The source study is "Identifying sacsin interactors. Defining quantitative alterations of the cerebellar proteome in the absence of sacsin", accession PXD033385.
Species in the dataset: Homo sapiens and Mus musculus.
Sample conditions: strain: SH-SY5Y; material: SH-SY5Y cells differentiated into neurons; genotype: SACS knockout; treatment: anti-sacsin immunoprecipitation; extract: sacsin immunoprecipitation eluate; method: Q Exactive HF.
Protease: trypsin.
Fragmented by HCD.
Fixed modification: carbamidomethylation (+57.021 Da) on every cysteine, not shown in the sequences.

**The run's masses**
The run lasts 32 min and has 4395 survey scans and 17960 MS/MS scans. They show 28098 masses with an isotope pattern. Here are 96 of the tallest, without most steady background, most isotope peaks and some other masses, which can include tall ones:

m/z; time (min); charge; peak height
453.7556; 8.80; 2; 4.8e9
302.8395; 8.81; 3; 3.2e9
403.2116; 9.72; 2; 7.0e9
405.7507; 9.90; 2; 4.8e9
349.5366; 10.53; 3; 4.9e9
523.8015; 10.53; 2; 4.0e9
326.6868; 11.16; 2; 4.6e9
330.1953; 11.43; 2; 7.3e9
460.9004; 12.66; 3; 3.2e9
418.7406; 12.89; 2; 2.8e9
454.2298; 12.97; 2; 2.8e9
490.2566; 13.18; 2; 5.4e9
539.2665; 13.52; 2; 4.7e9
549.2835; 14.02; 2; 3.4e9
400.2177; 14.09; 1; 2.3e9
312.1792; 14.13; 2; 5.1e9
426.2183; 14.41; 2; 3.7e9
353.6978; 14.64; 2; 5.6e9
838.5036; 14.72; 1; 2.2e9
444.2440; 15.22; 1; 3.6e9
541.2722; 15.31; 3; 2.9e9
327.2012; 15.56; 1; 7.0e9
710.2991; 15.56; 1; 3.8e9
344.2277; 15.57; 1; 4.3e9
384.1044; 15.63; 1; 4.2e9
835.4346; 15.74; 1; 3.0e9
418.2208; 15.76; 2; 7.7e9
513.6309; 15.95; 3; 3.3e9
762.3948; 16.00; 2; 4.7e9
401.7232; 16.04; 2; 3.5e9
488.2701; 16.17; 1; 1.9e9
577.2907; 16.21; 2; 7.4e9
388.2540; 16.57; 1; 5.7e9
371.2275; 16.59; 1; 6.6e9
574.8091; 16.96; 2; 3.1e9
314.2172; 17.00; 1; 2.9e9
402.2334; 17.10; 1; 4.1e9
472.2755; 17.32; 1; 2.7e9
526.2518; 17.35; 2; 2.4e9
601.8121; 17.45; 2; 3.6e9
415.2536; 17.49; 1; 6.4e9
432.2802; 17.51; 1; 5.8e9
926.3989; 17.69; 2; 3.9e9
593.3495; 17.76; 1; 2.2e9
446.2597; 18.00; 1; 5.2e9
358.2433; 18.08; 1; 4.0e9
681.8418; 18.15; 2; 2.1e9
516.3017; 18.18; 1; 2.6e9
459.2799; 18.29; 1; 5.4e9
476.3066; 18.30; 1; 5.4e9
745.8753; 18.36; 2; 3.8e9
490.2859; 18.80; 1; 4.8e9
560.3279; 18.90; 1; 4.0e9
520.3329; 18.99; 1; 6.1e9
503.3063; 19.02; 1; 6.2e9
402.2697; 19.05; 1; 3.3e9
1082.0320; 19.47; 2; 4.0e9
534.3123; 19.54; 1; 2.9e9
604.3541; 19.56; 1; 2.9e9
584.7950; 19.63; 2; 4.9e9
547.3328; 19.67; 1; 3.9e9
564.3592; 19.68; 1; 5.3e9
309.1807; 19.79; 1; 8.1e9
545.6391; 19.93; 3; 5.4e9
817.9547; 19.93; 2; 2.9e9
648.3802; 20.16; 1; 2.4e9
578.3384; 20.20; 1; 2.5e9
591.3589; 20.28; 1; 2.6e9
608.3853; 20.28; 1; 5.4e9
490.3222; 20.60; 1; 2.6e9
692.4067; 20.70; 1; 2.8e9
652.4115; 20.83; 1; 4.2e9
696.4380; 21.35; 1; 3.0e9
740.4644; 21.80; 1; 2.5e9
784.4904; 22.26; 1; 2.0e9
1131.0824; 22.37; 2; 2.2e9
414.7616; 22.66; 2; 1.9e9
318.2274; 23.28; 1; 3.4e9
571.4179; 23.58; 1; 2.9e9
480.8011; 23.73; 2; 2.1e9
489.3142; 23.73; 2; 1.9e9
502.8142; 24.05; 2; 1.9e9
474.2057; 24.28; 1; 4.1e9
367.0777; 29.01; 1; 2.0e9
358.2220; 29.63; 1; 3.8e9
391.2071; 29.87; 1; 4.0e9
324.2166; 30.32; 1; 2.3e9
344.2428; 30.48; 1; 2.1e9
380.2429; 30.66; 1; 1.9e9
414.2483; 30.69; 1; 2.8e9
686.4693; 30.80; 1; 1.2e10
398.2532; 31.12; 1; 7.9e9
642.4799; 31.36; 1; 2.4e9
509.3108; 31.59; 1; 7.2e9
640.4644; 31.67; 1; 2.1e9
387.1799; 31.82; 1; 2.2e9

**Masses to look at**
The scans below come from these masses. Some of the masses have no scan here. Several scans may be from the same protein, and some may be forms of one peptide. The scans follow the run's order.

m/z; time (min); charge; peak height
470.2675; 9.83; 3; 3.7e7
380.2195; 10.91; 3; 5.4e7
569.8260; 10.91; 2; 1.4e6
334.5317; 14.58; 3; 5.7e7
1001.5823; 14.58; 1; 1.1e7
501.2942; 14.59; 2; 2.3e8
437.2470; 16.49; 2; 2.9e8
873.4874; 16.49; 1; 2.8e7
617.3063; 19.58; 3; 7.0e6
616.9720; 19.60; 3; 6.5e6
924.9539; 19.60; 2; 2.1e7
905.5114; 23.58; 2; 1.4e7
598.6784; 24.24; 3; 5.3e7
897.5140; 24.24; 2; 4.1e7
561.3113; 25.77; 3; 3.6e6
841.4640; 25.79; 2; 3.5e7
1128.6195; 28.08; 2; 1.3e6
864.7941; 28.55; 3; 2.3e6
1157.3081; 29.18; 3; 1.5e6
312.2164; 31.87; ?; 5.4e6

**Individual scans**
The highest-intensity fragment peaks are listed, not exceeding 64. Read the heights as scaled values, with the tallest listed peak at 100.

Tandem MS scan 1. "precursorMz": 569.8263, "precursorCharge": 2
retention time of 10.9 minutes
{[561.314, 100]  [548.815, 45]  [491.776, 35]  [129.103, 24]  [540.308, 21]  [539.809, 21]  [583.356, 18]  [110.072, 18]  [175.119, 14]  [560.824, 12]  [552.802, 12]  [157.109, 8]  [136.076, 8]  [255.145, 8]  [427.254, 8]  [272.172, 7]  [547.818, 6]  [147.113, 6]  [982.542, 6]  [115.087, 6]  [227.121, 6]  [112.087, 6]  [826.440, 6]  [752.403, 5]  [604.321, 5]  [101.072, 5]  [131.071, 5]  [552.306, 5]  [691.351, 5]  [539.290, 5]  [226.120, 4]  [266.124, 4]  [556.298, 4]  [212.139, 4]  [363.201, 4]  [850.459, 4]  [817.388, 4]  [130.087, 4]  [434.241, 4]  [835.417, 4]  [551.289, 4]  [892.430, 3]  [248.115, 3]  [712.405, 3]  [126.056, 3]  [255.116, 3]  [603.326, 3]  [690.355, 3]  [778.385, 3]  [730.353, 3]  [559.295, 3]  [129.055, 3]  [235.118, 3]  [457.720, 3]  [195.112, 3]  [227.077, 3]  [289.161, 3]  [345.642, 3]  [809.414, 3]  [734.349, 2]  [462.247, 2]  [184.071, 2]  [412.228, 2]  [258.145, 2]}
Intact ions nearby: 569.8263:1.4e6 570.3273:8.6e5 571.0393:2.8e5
ID: RRNEPTLPR
Match confidence: confident
What each peak is: R-NH3 immonium (112.09) | y1-H2O (157.11) | y1 (175.12) | y2-NH3 (255.15) | y2 (272.17) | b3 (427.25) | b7++ (434.24) | y8++ (491.78) | b4 (556.30) | precursor-H2O++ (560.82) | precursor-NH3++ (561.31) | y5 (583.36) | y6 (712.41) | y7-NH3 (809.41) | y7 (826.44) | b7-NH3 (850.46) | y8 (982.54)

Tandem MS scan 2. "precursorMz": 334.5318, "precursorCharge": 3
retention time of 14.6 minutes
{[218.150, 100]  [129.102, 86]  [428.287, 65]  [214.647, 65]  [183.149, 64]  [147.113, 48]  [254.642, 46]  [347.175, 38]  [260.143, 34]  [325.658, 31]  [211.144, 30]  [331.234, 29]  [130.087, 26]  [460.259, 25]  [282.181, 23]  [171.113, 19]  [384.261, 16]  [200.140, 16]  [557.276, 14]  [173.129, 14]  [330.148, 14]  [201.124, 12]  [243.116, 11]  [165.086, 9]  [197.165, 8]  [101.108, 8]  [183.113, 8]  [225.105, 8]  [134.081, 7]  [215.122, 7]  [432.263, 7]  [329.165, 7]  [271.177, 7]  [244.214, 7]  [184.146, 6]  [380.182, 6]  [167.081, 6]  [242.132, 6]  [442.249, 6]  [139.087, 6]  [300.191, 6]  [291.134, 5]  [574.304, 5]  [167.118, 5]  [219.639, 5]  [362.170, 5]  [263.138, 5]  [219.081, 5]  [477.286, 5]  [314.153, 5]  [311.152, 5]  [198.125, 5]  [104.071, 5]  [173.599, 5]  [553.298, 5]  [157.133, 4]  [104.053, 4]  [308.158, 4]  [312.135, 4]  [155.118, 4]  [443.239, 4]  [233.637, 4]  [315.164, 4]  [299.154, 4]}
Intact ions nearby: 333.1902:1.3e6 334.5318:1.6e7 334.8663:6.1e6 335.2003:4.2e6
ID: KMSLNPIAK
Match confidence: confident
What each peak is: a1 (101.11) | M immonium (104.05) | y1-H2O (129.10) | y1-NH3 (130.09) | y1 (147.11) | b3-H2O++ (165.09) | internal-PI-CO (183.15) | y2-H2O (200.14) | y2-NH3 (201.12) | internal-PI (211.14) | y4++ (214.65) | y2 (218.15) | internal-MS (219.08) | b2-H2O (242.13) | b2-NH3 (243.12) | b2 (260.14) | internal-PIA (282.18) | internal-SLN (315.16) | b3-H2O (329.17) | b3-NH3 (330.15) | y3 (331.23) | b3 (347.18) | y4 (428.29) | a4 (432.26) | b4-H2O (442.25) | b4 (460.26) | b5-NH3 (557.28) | b5 (574.30)

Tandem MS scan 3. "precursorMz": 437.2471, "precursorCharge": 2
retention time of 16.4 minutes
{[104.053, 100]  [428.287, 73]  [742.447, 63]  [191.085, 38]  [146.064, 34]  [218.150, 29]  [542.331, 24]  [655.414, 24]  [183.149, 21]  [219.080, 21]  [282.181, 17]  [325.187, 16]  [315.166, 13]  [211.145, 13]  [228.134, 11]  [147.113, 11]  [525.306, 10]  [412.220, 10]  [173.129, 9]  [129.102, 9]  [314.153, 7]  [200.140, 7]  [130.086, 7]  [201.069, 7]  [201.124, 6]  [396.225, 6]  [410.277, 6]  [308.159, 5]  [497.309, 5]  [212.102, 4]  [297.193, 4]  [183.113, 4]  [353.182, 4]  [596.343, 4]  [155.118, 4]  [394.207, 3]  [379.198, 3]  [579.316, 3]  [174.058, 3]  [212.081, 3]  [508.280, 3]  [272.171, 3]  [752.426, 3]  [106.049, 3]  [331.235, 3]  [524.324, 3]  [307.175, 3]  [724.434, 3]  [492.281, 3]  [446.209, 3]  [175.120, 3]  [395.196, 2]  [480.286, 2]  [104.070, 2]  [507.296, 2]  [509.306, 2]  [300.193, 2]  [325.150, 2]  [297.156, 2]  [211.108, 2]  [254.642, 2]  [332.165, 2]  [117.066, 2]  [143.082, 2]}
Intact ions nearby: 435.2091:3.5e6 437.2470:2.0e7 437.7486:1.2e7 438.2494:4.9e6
Compared with scan 2, this peptide measures about 128.09 Da lighter. Shared peaks include that scan's y1, y2, y3 and y4. Moved by the same mass: that scan's b3 to 219.08 (b2 here), b4 to 332.17 (b3 here), b5 to 446.21 (b4 here).
ID: MSLNPIAK
Match confidence: confident
What each peak is: M immonium (104.05) | y1-H2O (129.10) | y1-NH3 (130.09) | y1 (147.11) | internal-PI-CO (183.15) | a2 (191.09) | y2-H2O (200.14) | b2-H2O (201.07) | y2-NH3 (201.12) | internal-PI (211.15) | internal-NP (212.10) | y2 (218.15) | b2 (219.08) | internal-LN (228.13) | internal-PIA (282.18) | internal-SLN-H2O (297.16) | b3-H2O (314.15) | internal-SLN (315.17) | internal-LNP (325.19) | y3 (331.24) | b3 (332.17) | internal-NPIA (396.23) | y4-H2O (410.28) | internal-SLNP (412.22) | y4 (428.29) | b4 (446.21) | y5-NH3 (525.31) | y5 (542.33) | y6 (655.41) | y7-H2O (724.43) | y7 (742.45)

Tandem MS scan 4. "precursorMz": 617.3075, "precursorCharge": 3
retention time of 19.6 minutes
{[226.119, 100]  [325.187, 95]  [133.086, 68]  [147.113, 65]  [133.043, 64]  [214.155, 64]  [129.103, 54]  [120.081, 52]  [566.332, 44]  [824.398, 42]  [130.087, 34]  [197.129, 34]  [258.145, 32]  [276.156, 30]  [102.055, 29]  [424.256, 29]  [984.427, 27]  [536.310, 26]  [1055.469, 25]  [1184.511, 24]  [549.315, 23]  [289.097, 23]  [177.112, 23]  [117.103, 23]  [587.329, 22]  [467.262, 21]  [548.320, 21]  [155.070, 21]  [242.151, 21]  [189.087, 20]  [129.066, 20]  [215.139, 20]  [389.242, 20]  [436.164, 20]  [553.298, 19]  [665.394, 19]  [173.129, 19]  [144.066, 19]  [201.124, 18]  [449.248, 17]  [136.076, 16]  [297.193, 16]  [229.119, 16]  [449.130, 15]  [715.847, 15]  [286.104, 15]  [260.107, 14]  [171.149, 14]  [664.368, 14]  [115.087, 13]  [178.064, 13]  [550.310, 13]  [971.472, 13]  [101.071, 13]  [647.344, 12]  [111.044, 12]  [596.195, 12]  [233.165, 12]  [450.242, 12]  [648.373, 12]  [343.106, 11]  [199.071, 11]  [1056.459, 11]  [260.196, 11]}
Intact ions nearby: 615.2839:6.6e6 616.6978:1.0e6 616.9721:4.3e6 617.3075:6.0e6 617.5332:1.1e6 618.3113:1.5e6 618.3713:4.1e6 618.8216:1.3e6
ID: QIPQVVEACCQFIEK selected as M+1
Match confidence: confident
What each peak is: a1 (101.07) | E immonium (102.06) | F immonium (120.08) | y1-H2O (129.10) | y1-NH3 (130.09) | C(cam) immonium (133.04) | y1 (147.11) | a2 (214.16) | b2 (242.15) | y2-H2O (258.15) | y2 (276.16) | internal-PQV (325.19) | y3 (389.24) | internal-PQVV (424.26) | internal-CQF (436.16) | internal-CCQ (449.13) | b4-H2O (449.25) | b4 (467.26) | y4 (536.31) | b5-H2O (548.32) | internal-PQVVE (553.30) | b5 (566.33) | internal-CCQF (596.20) | y5-NH3 (647.34) | b6-NH3 (648.37) | y5 (664.37) | b6 (665.39) | y6 (824.40) | y7 (984.43) | y8 (1055.47) | y9 (1184.51)

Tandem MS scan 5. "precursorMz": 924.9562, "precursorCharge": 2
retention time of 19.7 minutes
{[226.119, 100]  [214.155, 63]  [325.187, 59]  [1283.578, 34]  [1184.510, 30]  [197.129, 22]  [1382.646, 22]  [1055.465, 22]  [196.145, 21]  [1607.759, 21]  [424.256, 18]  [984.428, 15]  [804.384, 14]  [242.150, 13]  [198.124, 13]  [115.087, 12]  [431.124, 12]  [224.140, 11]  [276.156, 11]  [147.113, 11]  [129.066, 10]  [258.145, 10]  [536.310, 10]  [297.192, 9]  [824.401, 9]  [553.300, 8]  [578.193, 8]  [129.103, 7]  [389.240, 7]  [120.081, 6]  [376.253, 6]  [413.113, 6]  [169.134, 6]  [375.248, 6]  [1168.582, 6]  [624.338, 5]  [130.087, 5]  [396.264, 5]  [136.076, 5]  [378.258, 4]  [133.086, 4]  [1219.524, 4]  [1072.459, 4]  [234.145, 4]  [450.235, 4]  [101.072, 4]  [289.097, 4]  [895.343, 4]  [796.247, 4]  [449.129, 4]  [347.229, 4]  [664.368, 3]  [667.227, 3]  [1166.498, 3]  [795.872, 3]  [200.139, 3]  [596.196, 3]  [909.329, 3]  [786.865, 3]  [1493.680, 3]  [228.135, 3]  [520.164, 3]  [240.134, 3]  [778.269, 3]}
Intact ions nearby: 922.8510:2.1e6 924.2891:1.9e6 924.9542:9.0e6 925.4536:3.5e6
ID: QIPQVVEACCQFIEK
Match confidence: confident
What each peak is: a1 (101.07) | F immonium (120.08) | y1-H2O (129.10) | y1-NH3 (130.09) | y1 (147.11) | internal-PQ-CO (198.12) | internal-QV-CO (200.14) | a2 (214.16) | b2-H2O (224.14) | internal-PQ (226.12) | internal-QV (228.14) | b2 (242.15) | y2-H2O (258.15) | y2 (276.16) | internal-CQ (289.10) | internal-PQV (325.19) | y3 (389.24) | internal-PQVV (424.26) | internal-CCQ (449.13) | b4-NH3 (450.24) | internal-ACCQ (520.16) | y4 (536.31) | internal-PQVVE (553.30) | internal-CCQF (596.20) | internal-PQVVEA (624.34) | y5 (664.37) | y13-NH3++ (795.87) | y13++ (804.38) | y6 (824.40) | y7 (984.43) | y8 (1055.47) | y9-H2O (1166.50) | y9 (1184.51) | y10 (1283.58) | y11 (1382.65) | y12-NH3 (1493.68) | y13 (1607.76)

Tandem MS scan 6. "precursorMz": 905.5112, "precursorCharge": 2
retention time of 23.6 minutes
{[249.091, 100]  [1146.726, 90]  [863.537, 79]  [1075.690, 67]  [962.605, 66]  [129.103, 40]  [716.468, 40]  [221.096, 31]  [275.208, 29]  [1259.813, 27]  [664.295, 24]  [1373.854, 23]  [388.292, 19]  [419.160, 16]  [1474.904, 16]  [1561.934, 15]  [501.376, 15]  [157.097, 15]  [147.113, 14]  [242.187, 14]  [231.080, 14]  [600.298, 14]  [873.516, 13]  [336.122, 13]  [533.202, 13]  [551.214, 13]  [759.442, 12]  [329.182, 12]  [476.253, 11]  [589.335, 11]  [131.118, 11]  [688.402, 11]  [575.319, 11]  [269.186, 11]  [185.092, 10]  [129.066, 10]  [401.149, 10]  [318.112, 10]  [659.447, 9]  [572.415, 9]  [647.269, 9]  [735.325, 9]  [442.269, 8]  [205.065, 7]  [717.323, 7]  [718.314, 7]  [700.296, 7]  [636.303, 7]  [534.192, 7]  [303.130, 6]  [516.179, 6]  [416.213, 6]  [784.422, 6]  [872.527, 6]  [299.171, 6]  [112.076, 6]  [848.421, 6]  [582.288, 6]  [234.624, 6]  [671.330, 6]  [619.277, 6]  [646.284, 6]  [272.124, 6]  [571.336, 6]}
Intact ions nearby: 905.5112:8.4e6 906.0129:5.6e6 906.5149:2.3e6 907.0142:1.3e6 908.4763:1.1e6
ID: M(+15.99)TSTNLALVFGSALLKK
Match confidence: confident
What each peak is: y1-H2O (129.10) | y1 (147.11) | b2-CH4SO (185.09) | a2 (221.10) | b2-H2O (231.08) | internal-LK (242.19) | b2 (249.09) | b3-CH4SO (272.12) | y2 (275.21) | internal-NLA (299.17) | internal-STN (303.13) | b3-H2O (318.11) | internal-TNL (329.18) | b3 (336.12) | y3 (388.29) | internal-STNL (416.21) | b4-H2O (419.16) | y4 (501.38) | b5-H2O (533.20) | b5-NH3 (534.19) | b5 (551.21) | y5 (572.42) | b6-CH4SO (600.30) | a6 (636.30) | b6-H2O (646.28) | b6-NH3 (647.27) | y6 (659.45) | b6 (664.30) | y7 (716.47) | b7-H2O (717.32) | b7-NH3 (718.31) | b8-CH4SO (784.42) | b8 (848.42) | y8 (863.54) | precursor-CH4SO++ (873.52) | y9 (962.61) | y10 (1075.69) | y11 (1146.73) | y12 (1259.81) | y13 (1373.85) | y14 (1474.90) | y15 (1561.93)

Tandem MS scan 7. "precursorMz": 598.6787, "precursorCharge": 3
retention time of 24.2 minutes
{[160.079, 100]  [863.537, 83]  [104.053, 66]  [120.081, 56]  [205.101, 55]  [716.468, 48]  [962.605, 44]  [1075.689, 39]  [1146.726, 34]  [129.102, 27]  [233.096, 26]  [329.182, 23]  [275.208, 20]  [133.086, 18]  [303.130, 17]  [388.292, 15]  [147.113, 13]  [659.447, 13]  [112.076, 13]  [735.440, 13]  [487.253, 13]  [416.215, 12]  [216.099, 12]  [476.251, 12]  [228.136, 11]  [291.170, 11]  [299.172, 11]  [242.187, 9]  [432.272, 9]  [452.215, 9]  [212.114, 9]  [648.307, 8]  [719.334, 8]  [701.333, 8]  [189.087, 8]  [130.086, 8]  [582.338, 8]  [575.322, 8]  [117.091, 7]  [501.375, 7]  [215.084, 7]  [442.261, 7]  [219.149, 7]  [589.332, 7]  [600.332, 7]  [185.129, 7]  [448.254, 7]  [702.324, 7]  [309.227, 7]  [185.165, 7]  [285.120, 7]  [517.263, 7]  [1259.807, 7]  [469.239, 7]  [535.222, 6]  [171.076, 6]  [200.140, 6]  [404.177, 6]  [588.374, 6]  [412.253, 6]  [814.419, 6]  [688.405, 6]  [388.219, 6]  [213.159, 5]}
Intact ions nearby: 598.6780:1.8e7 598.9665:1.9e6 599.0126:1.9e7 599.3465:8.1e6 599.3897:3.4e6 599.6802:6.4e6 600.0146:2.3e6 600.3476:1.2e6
Relative to scan 6, this peptide measures about 15.99 Da lighter. Shared peaks include scan 6's y4, y6, y7, y8, y9, y10, y11 and y12. Moved by the same mass: scan 6's b2 to 233.10, b5 to 535.22, b6 to 648.31.
ID: MTSTNLALVFGSALLKK
Match confidence: confident
What each peak is: M immonium (104.05) | F immonium (120.08) | y1-H2O (129.10) | y1-NH3 (130.09) | y1 (147.11) | internal-TS-H2O (171.08) | internal-LA (185.13) | internal-LV-CO (185.17) | internal-TS (189.09) | internal-NL-CO (200.14) | a2 (205.10) | internal-LV (213.16) | b2-H2O (215.08) | internal-TN (216.10) | internal-NL (228.14) | b2 (233.10) | internal-LK (242.19) | y2 (275.21) | internal-STN-H2O (285.12) | internal-NLA (299.17) | internal-STN (303.13) | internal-TNL (329.18) | y3 (388.29) | internal-TSTN (404.18) | internal-NLAL (412.25) | internal-STNL (416.22) | y8++ (432.27) | y4 (501.38) | b5 (535.22) | b6 (648.31) | y6 (659.45) | b7-H2O (701.33) | y7 (716.47) | b7 (719.33) | b8-H2O (814.42) | y8 (863.54) | y9 (962.61) | y10 (1075.69) | y11 (1146.73) | y12 (1259.81)

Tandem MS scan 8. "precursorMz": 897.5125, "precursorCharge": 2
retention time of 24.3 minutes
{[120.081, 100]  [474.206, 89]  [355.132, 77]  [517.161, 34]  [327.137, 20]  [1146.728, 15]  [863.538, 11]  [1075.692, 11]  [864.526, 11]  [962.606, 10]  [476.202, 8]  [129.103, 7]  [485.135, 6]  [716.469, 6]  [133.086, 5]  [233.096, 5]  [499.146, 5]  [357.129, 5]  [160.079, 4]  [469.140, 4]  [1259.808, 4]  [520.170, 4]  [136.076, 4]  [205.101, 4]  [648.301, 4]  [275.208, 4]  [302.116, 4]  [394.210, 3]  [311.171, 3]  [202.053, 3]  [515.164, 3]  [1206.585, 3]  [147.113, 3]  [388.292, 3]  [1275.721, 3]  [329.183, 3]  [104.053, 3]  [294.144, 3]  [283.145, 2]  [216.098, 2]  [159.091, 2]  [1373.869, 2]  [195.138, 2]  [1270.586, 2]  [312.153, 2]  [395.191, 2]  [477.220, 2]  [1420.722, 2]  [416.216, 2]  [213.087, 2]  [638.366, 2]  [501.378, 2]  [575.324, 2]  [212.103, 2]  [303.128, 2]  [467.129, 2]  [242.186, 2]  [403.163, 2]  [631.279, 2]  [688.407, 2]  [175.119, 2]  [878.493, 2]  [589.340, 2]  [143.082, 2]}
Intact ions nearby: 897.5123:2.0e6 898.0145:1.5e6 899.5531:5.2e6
Same neutral mass as scan 7, in a different charge state and at about the same time. The peaks in common include scan 7's y3, y4, y7, y8, y9, y10, y11 and y12.
ID: MTSTNLALVFGSALLKK
Match confidence: confident
What each peak is: M immonium (104.05) | F immonium (120.08) | y1-H2O (129.10) | y1 (147.11) | a2 (205.10) | internal-GSA (216.10) | b2 (233.10) | y2 (275.21) | b3-H2O (302.12) | internal-STN (303.13) | internal-TNL-H2O (311.17) | internal-TNL (329.18) | y3 (388.29) | b4-H2O (403.16) | internal-STNL (416.22) | y4 (501.38) | b6-NH3 (631.28) | b6 (648.30) | y7 (716.47) | y8 (863.54) | y9 (962.61) | y10 (1075.69) | y11 (1146.73) | y12 (1259.81) | y13 (1373.87)

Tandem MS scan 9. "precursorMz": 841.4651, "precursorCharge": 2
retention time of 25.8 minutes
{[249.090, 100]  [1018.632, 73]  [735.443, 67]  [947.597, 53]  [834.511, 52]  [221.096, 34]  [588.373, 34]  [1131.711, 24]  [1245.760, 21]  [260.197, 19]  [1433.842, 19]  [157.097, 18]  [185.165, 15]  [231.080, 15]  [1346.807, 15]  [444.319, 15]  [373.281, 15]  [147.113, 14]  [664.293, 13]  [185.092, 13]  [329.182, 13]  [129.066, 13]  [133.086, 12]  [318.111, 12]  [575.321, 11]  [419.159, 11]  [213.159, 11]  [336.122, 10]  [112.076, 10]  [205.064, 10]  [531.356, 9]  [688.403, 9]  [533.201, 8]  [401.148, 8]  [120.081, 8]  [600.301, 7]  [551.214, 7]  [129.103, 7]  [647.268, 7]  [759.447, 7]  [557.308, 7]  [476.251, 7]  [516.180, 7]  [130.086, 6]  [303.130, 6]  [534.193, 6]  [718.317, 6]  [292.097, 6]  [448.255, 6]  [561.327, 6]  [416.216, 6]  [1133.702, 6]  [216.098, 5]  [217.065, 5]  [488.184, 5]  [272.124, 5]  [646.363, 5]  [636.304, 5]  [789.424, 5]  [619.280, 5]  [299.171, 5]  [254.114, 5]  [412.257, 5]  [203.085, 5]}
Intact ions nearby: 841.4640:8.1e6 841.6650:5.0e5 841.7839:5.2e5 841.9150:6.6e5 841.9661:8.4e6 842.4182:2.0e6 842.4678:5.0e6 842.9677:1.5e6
Compared with scan 6, this peptide measures about 128.09 Da lighter. Recurring here: scan 6's b2, b3, b5, b6 and y1. Shifted by that mass: scan 6's y3 to 260.20 (y2 here), y4 to 373.28 (y3 here), y5 to 444.32 (y4 here), y6 to 531.36 (y5 here), y7 to 588.37 (y6 here).
ID: M(+15.99)TSTNLALVFGSALLK
Match confidence: confident
What each peak is: F immonium (120.08) | y1-H2O (129.10) | y1-NH3 (130.09) | y1 (147.11) | b2-CH4SO (185.09) | internal-LV-CO (185.17) | internal-LV (213.16) | internal-TN (216.10) | a2 (221.10) | b2-H2O (231.08) | b2 (249.09) | y2 (260.20) | b3-CH4SO (272.12) | internal-NLA (299.17) | internal-STN (303.13) | b3-H2O (318.11) | internal-TNL (329.18) | b3 (336.12) | y3 (373.28) | internal-NLAL (412.26) | internal-STNL (416.22) | b4-H2O (419.16) | y4 (444.32) | y5 (531.36) | b5-H2O (533.20) | b5-NH3 (534.19) | b5 (551.21) | y6 (588.37) | b6-CH4SO (600.30) | a6 (636.30) | b6-NH3 (647.27) | b6 (664.29) | y7 (735.44) | y8 (834.51) | y9 (947.60) | y10 (1018.63) | y11 (1131.71) | y12 (1245.76) | y13 (1346.81) | y14 (1433.84)

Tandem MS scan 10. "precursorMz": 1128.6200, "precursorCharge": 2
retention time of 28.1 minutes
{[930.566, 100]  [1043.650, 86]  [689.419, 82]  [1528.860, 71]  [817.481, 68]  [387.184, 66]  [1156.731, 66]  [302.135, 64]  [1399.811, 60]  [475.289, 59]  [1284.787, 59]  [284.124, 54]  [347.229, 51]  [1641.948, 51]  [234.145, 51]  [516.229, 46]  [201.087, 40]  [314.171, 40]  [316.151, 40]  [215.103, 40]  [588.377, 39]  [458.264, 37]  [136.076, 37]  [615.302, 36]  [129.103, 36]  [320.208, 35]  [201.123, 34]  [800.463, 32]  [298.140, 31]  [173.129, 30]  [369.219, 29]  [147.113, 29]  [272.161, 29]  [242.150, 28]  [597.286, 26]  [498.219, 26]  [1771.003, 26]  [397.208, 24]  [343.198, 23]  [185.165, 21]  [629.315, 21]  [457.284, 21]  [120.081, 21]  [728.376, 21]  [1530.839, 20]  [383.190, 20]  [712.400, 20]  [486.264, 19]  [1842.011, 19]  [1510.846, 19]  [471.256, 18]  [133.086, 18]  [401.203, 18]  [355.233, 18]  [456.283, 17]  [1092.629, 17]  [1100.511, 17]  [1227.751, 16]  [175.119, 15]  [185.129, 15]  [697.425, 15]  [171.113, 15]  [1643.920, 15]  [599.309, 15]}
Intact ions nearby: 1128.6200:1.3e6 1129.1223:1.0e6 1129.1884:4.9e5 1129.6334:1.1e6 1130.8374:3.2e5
ID: VDSLAELEDGALLLQTLQLSK
Match confidence: confident
What each peak is: y1-H2O (129.10) | y1 (147.11) | internal-SL-CO (173.13) | internal-LA (185.13) | internal-AE (201.09) | internal-SL (201.12) | b2 (215.10) | y2 (234.15) | internal-LQ (242.15) | internal-SLA (272.16) | b3-H2O (284.12) | internal-DSL-H2O (298.14) | b3 (302.14) | internal-LAE (314.17) | internal-DSL (316.15) | internal-LQT (343.20) | y3 (347.23) | internal-LLQ (355.23) | b4-H2O (397.21) | internal-SLAE (401.20) | internal-LLQT (456.28) | y4-H2O (457.28) | y4-NH3 (458.26) | internal-QTLQ (471.26) | y4 (475.29) | b5 (486.26) | y5 (588.38) | b6-H2O (597.29) | b6 (615.30) | y6 (689.42) | b7 (728.38) | y7-NH3 (800.46) | y7 (817.48) | y8 (930.57) | y9 (1043.65) | b11 (1100.51) | y10 (1156.73) | y11 (1227.75) | y12 (1284.79) | y13 (1399.81) | y14-H2O (1510.85) | y14 (1528.86) | y15 (1641.95) | y16 (1771.00) | y17 (1842.01)

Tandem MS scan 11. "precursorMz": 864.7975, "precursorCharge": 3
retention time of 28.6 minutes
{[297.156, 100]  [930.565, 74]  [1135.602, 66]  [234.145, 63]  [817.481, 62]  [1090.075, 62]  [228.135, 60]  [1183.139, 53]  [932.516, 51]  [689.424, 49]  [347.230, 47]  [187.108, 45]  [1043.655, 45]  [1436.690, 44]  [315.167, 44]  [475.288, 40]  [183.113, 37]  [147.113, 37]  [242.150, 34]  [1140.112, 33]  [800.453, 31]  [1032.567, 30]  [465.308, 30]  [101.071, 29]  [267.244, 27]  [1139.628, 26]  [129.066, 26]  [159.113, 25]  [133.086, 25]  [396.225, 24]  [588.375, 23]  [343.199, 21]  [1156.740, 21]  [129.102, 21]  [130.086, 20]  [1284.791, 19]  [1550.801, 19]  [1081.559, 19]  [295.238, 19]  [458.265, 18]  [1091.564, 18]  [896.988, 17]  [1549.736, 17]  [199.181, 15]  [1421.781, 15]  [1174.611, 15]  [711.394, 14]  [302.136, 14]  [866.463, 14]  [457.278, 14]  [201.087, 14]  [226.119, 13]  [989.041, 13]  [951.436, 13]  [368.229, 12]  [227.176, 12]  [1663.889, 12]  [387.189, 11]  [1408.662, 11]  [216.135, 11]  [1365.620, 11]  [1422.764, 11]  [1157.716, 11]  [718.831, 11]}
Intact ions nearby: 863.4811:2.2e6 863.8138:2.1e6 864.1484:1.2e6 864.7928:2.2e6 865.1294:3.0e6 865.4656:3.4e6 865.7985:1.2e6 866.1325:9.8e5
Relative to scan 10, this peptide measures about 336.15 Da heavier. Shared peaks include that scan's y4, y5, y6, y7, y8, y9, y10 and y12.
ID: GAVSVDSLAELEDGALLLQTLQLSK, carrying a sodium ion in place of a proton (+21.982 Da) at an undetermined site
Match confidence: probable
What each peak is: a2 (101.07) | b2 (129.07) | y1-H2O (129.10) | y1-NH3 (130.09) | y1 (147.11) | internal-VS-CO (159.11) | internal-VS (187.11) | internal-LL-CO (199.18) | internal-AE (201.09) | y2-H2O (216.14) | internal-LL (227.18) | b3 (228.14) | y2 (234.15) | internal-LQ (242.15) | b4-H2O (297.16) | internal-SVD (302.14) | b4 (315.17) | internal-LQT (343.20) | y3 (347.23) | internal-DSLA (387.19) | b5-H2O (396.23) | y4-H2O (457.28) | y4-NH3 (458.27) | y4 (475.29) | y5 (588.38) | y6 (689.42) | y7-NH3 (800.45) | y7 (817.48) | y16++ (896.99) | y8 (930.57) | y17++ (932.52) | y18++ (989.04) | y19++ (1032.57) | y9 (1043.66) | y20-NH3++ (1081.56) | y20++ (1090.08) | y10 (1156.74) | y22-NH3++ (1174.61) | y22++ (1183.14) | y12 (1284.79) | b14 (1365.62) | b16 (1549.74)

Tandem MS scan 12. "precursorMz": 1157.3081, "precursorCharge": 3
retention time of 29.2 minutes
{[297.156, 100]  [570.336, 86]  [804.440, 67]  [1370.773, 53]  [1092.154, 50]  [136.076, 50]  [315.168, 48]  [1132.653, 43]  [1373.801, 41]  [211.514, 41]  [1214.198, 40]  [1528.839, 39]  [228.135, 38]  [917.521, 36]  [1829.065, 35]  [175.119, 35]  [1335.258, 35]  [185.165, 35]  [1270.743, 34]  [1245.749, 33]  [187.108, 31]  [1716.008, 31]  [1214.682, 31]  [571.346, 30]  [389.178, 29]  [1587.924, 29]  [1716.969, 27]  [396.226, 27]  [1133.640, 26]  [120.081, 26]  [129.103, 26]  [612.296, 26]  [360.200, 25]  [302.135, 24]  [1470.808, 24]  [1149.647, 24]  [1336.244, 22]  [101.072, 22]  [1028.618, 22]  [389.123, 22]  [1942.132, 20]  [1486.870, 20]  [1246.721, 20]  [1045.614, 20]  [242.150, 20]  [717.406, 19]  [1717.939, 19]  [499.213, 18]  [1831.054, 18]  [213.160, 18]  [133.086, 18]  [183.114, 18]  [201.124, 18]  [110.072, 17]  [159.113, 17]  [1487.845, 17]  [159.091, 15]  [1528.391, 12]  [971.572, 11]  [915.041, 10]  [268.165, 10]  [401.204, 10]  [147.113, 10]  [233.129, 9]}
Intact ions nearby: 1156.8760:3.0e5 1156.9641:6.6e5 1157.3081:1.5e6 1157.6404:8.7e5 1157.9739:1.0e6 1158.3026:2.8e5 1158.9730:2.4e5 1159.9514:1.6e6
ID: GAVSVDSLAELEDGALLLQTLQLSKISFPIGQR selected as M+1
Match confidence: confident
What each peak is: a2 (101.07) | F immonium (120.08) | internal-VS-CO (159.11) | y1 (175.12) | internal-SL-H2O (183.11) | internal-VS (187.11) | internal-SL (201.12) | b3 (228.14) | internal-LQ (242.15) | internal-PIG (268.17) | b4-H2O (297.16) | internal-SVD (302.14) | b4 (315.17) | y3 (360.20) | b5-H2O (396.23) | internal-VSVD (401.20) | y5 (570.34) | y6 (717.41) | y7 (804.44) | y16++ (915.04) | y8 (917.52) | y17++ (971.57) | y9 (1045.61) | y20++ (1092.15) | y10 (1132.65) | y21++ (1149.65) | y22++ (1214.20) | y11 (1245.75) | y23++ (1270.74) | y24++ (1335.26) | y25++ (1370.77) | y12 (1373.80) | y27++ (1470.81) | y13 (1486.87) | y14 (1587.92) | y15 (1716.01) | y16 (1829.07) | y17 (1942.13)

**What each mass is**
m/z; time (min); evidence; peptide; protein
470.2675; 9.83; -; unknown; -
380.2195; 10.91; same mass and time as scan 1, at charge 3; RRNEPTLPR; ARHGAP36
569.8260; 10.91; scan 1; RRNEPTLPR; ARHGAP36
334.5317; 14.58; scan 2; KMSLNPIAK; ARHGAP36
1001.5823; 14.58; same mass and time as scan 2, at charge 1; KMSLNPIAK; ARHGAP36
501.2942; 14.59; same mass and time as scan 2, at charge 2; KMSLNPIAK; ARHGAP36
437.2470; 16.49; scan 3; MSLNPIAK; ARHGAP36
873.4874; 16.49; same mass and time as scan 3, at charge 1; MSLNPIAK; ARHGAP36
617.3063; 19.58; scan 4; QIPQVVEACCQFIEK selected as M+1; ARHGAP36
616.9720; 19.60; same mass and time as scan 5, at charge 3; QIPQVVEACCQFIEK; ARHGAP36
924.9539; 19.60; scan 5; QIPQVVEACCQFIEK; ARHGAP36
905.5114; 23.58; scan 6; M(+15.99)TSTNLALVFGSALLKK; ARHGAP36
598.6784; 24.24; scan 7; MTSTNLALVFGSALLKK; ARHGAP36
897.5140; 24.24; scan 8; MTSTNLALVFGSALLKK; ARHGAP36
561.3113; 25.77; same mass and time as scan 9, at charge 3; M(+15.99)TSTNLALVFGSALLK; ARHGAP36
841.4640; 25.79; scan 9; M(+15.99)TSTNLALVFGSALLK; ARHGAP36
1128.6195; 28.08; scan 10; VDSLAELEDGALLLQTLQLSK; ARHGAP36
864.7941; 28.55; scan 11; GAVSVDSLAELEDGALLLQTLQLSK with a sodium ion in place of a proton (+21.982 Da) (unlocalised); ARHGAP36
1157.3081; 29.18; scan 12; GAVSVDSLAELEDGALLLQTLQLSKISFPIGQR selected as M+1; ARHGAP36
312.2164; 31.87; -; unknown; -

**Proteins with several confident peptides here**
- Scans 1, 2, 3, 4, 5, 6, 7, 8, 9, 10, 11 and 12: 9 peptides of Rho GTPase-activating protein 36 (ARHGAP36, Q6ZRI8). These scans cover residues 169-177, 186-218, 225-248 and 374-390 of its 547 residues.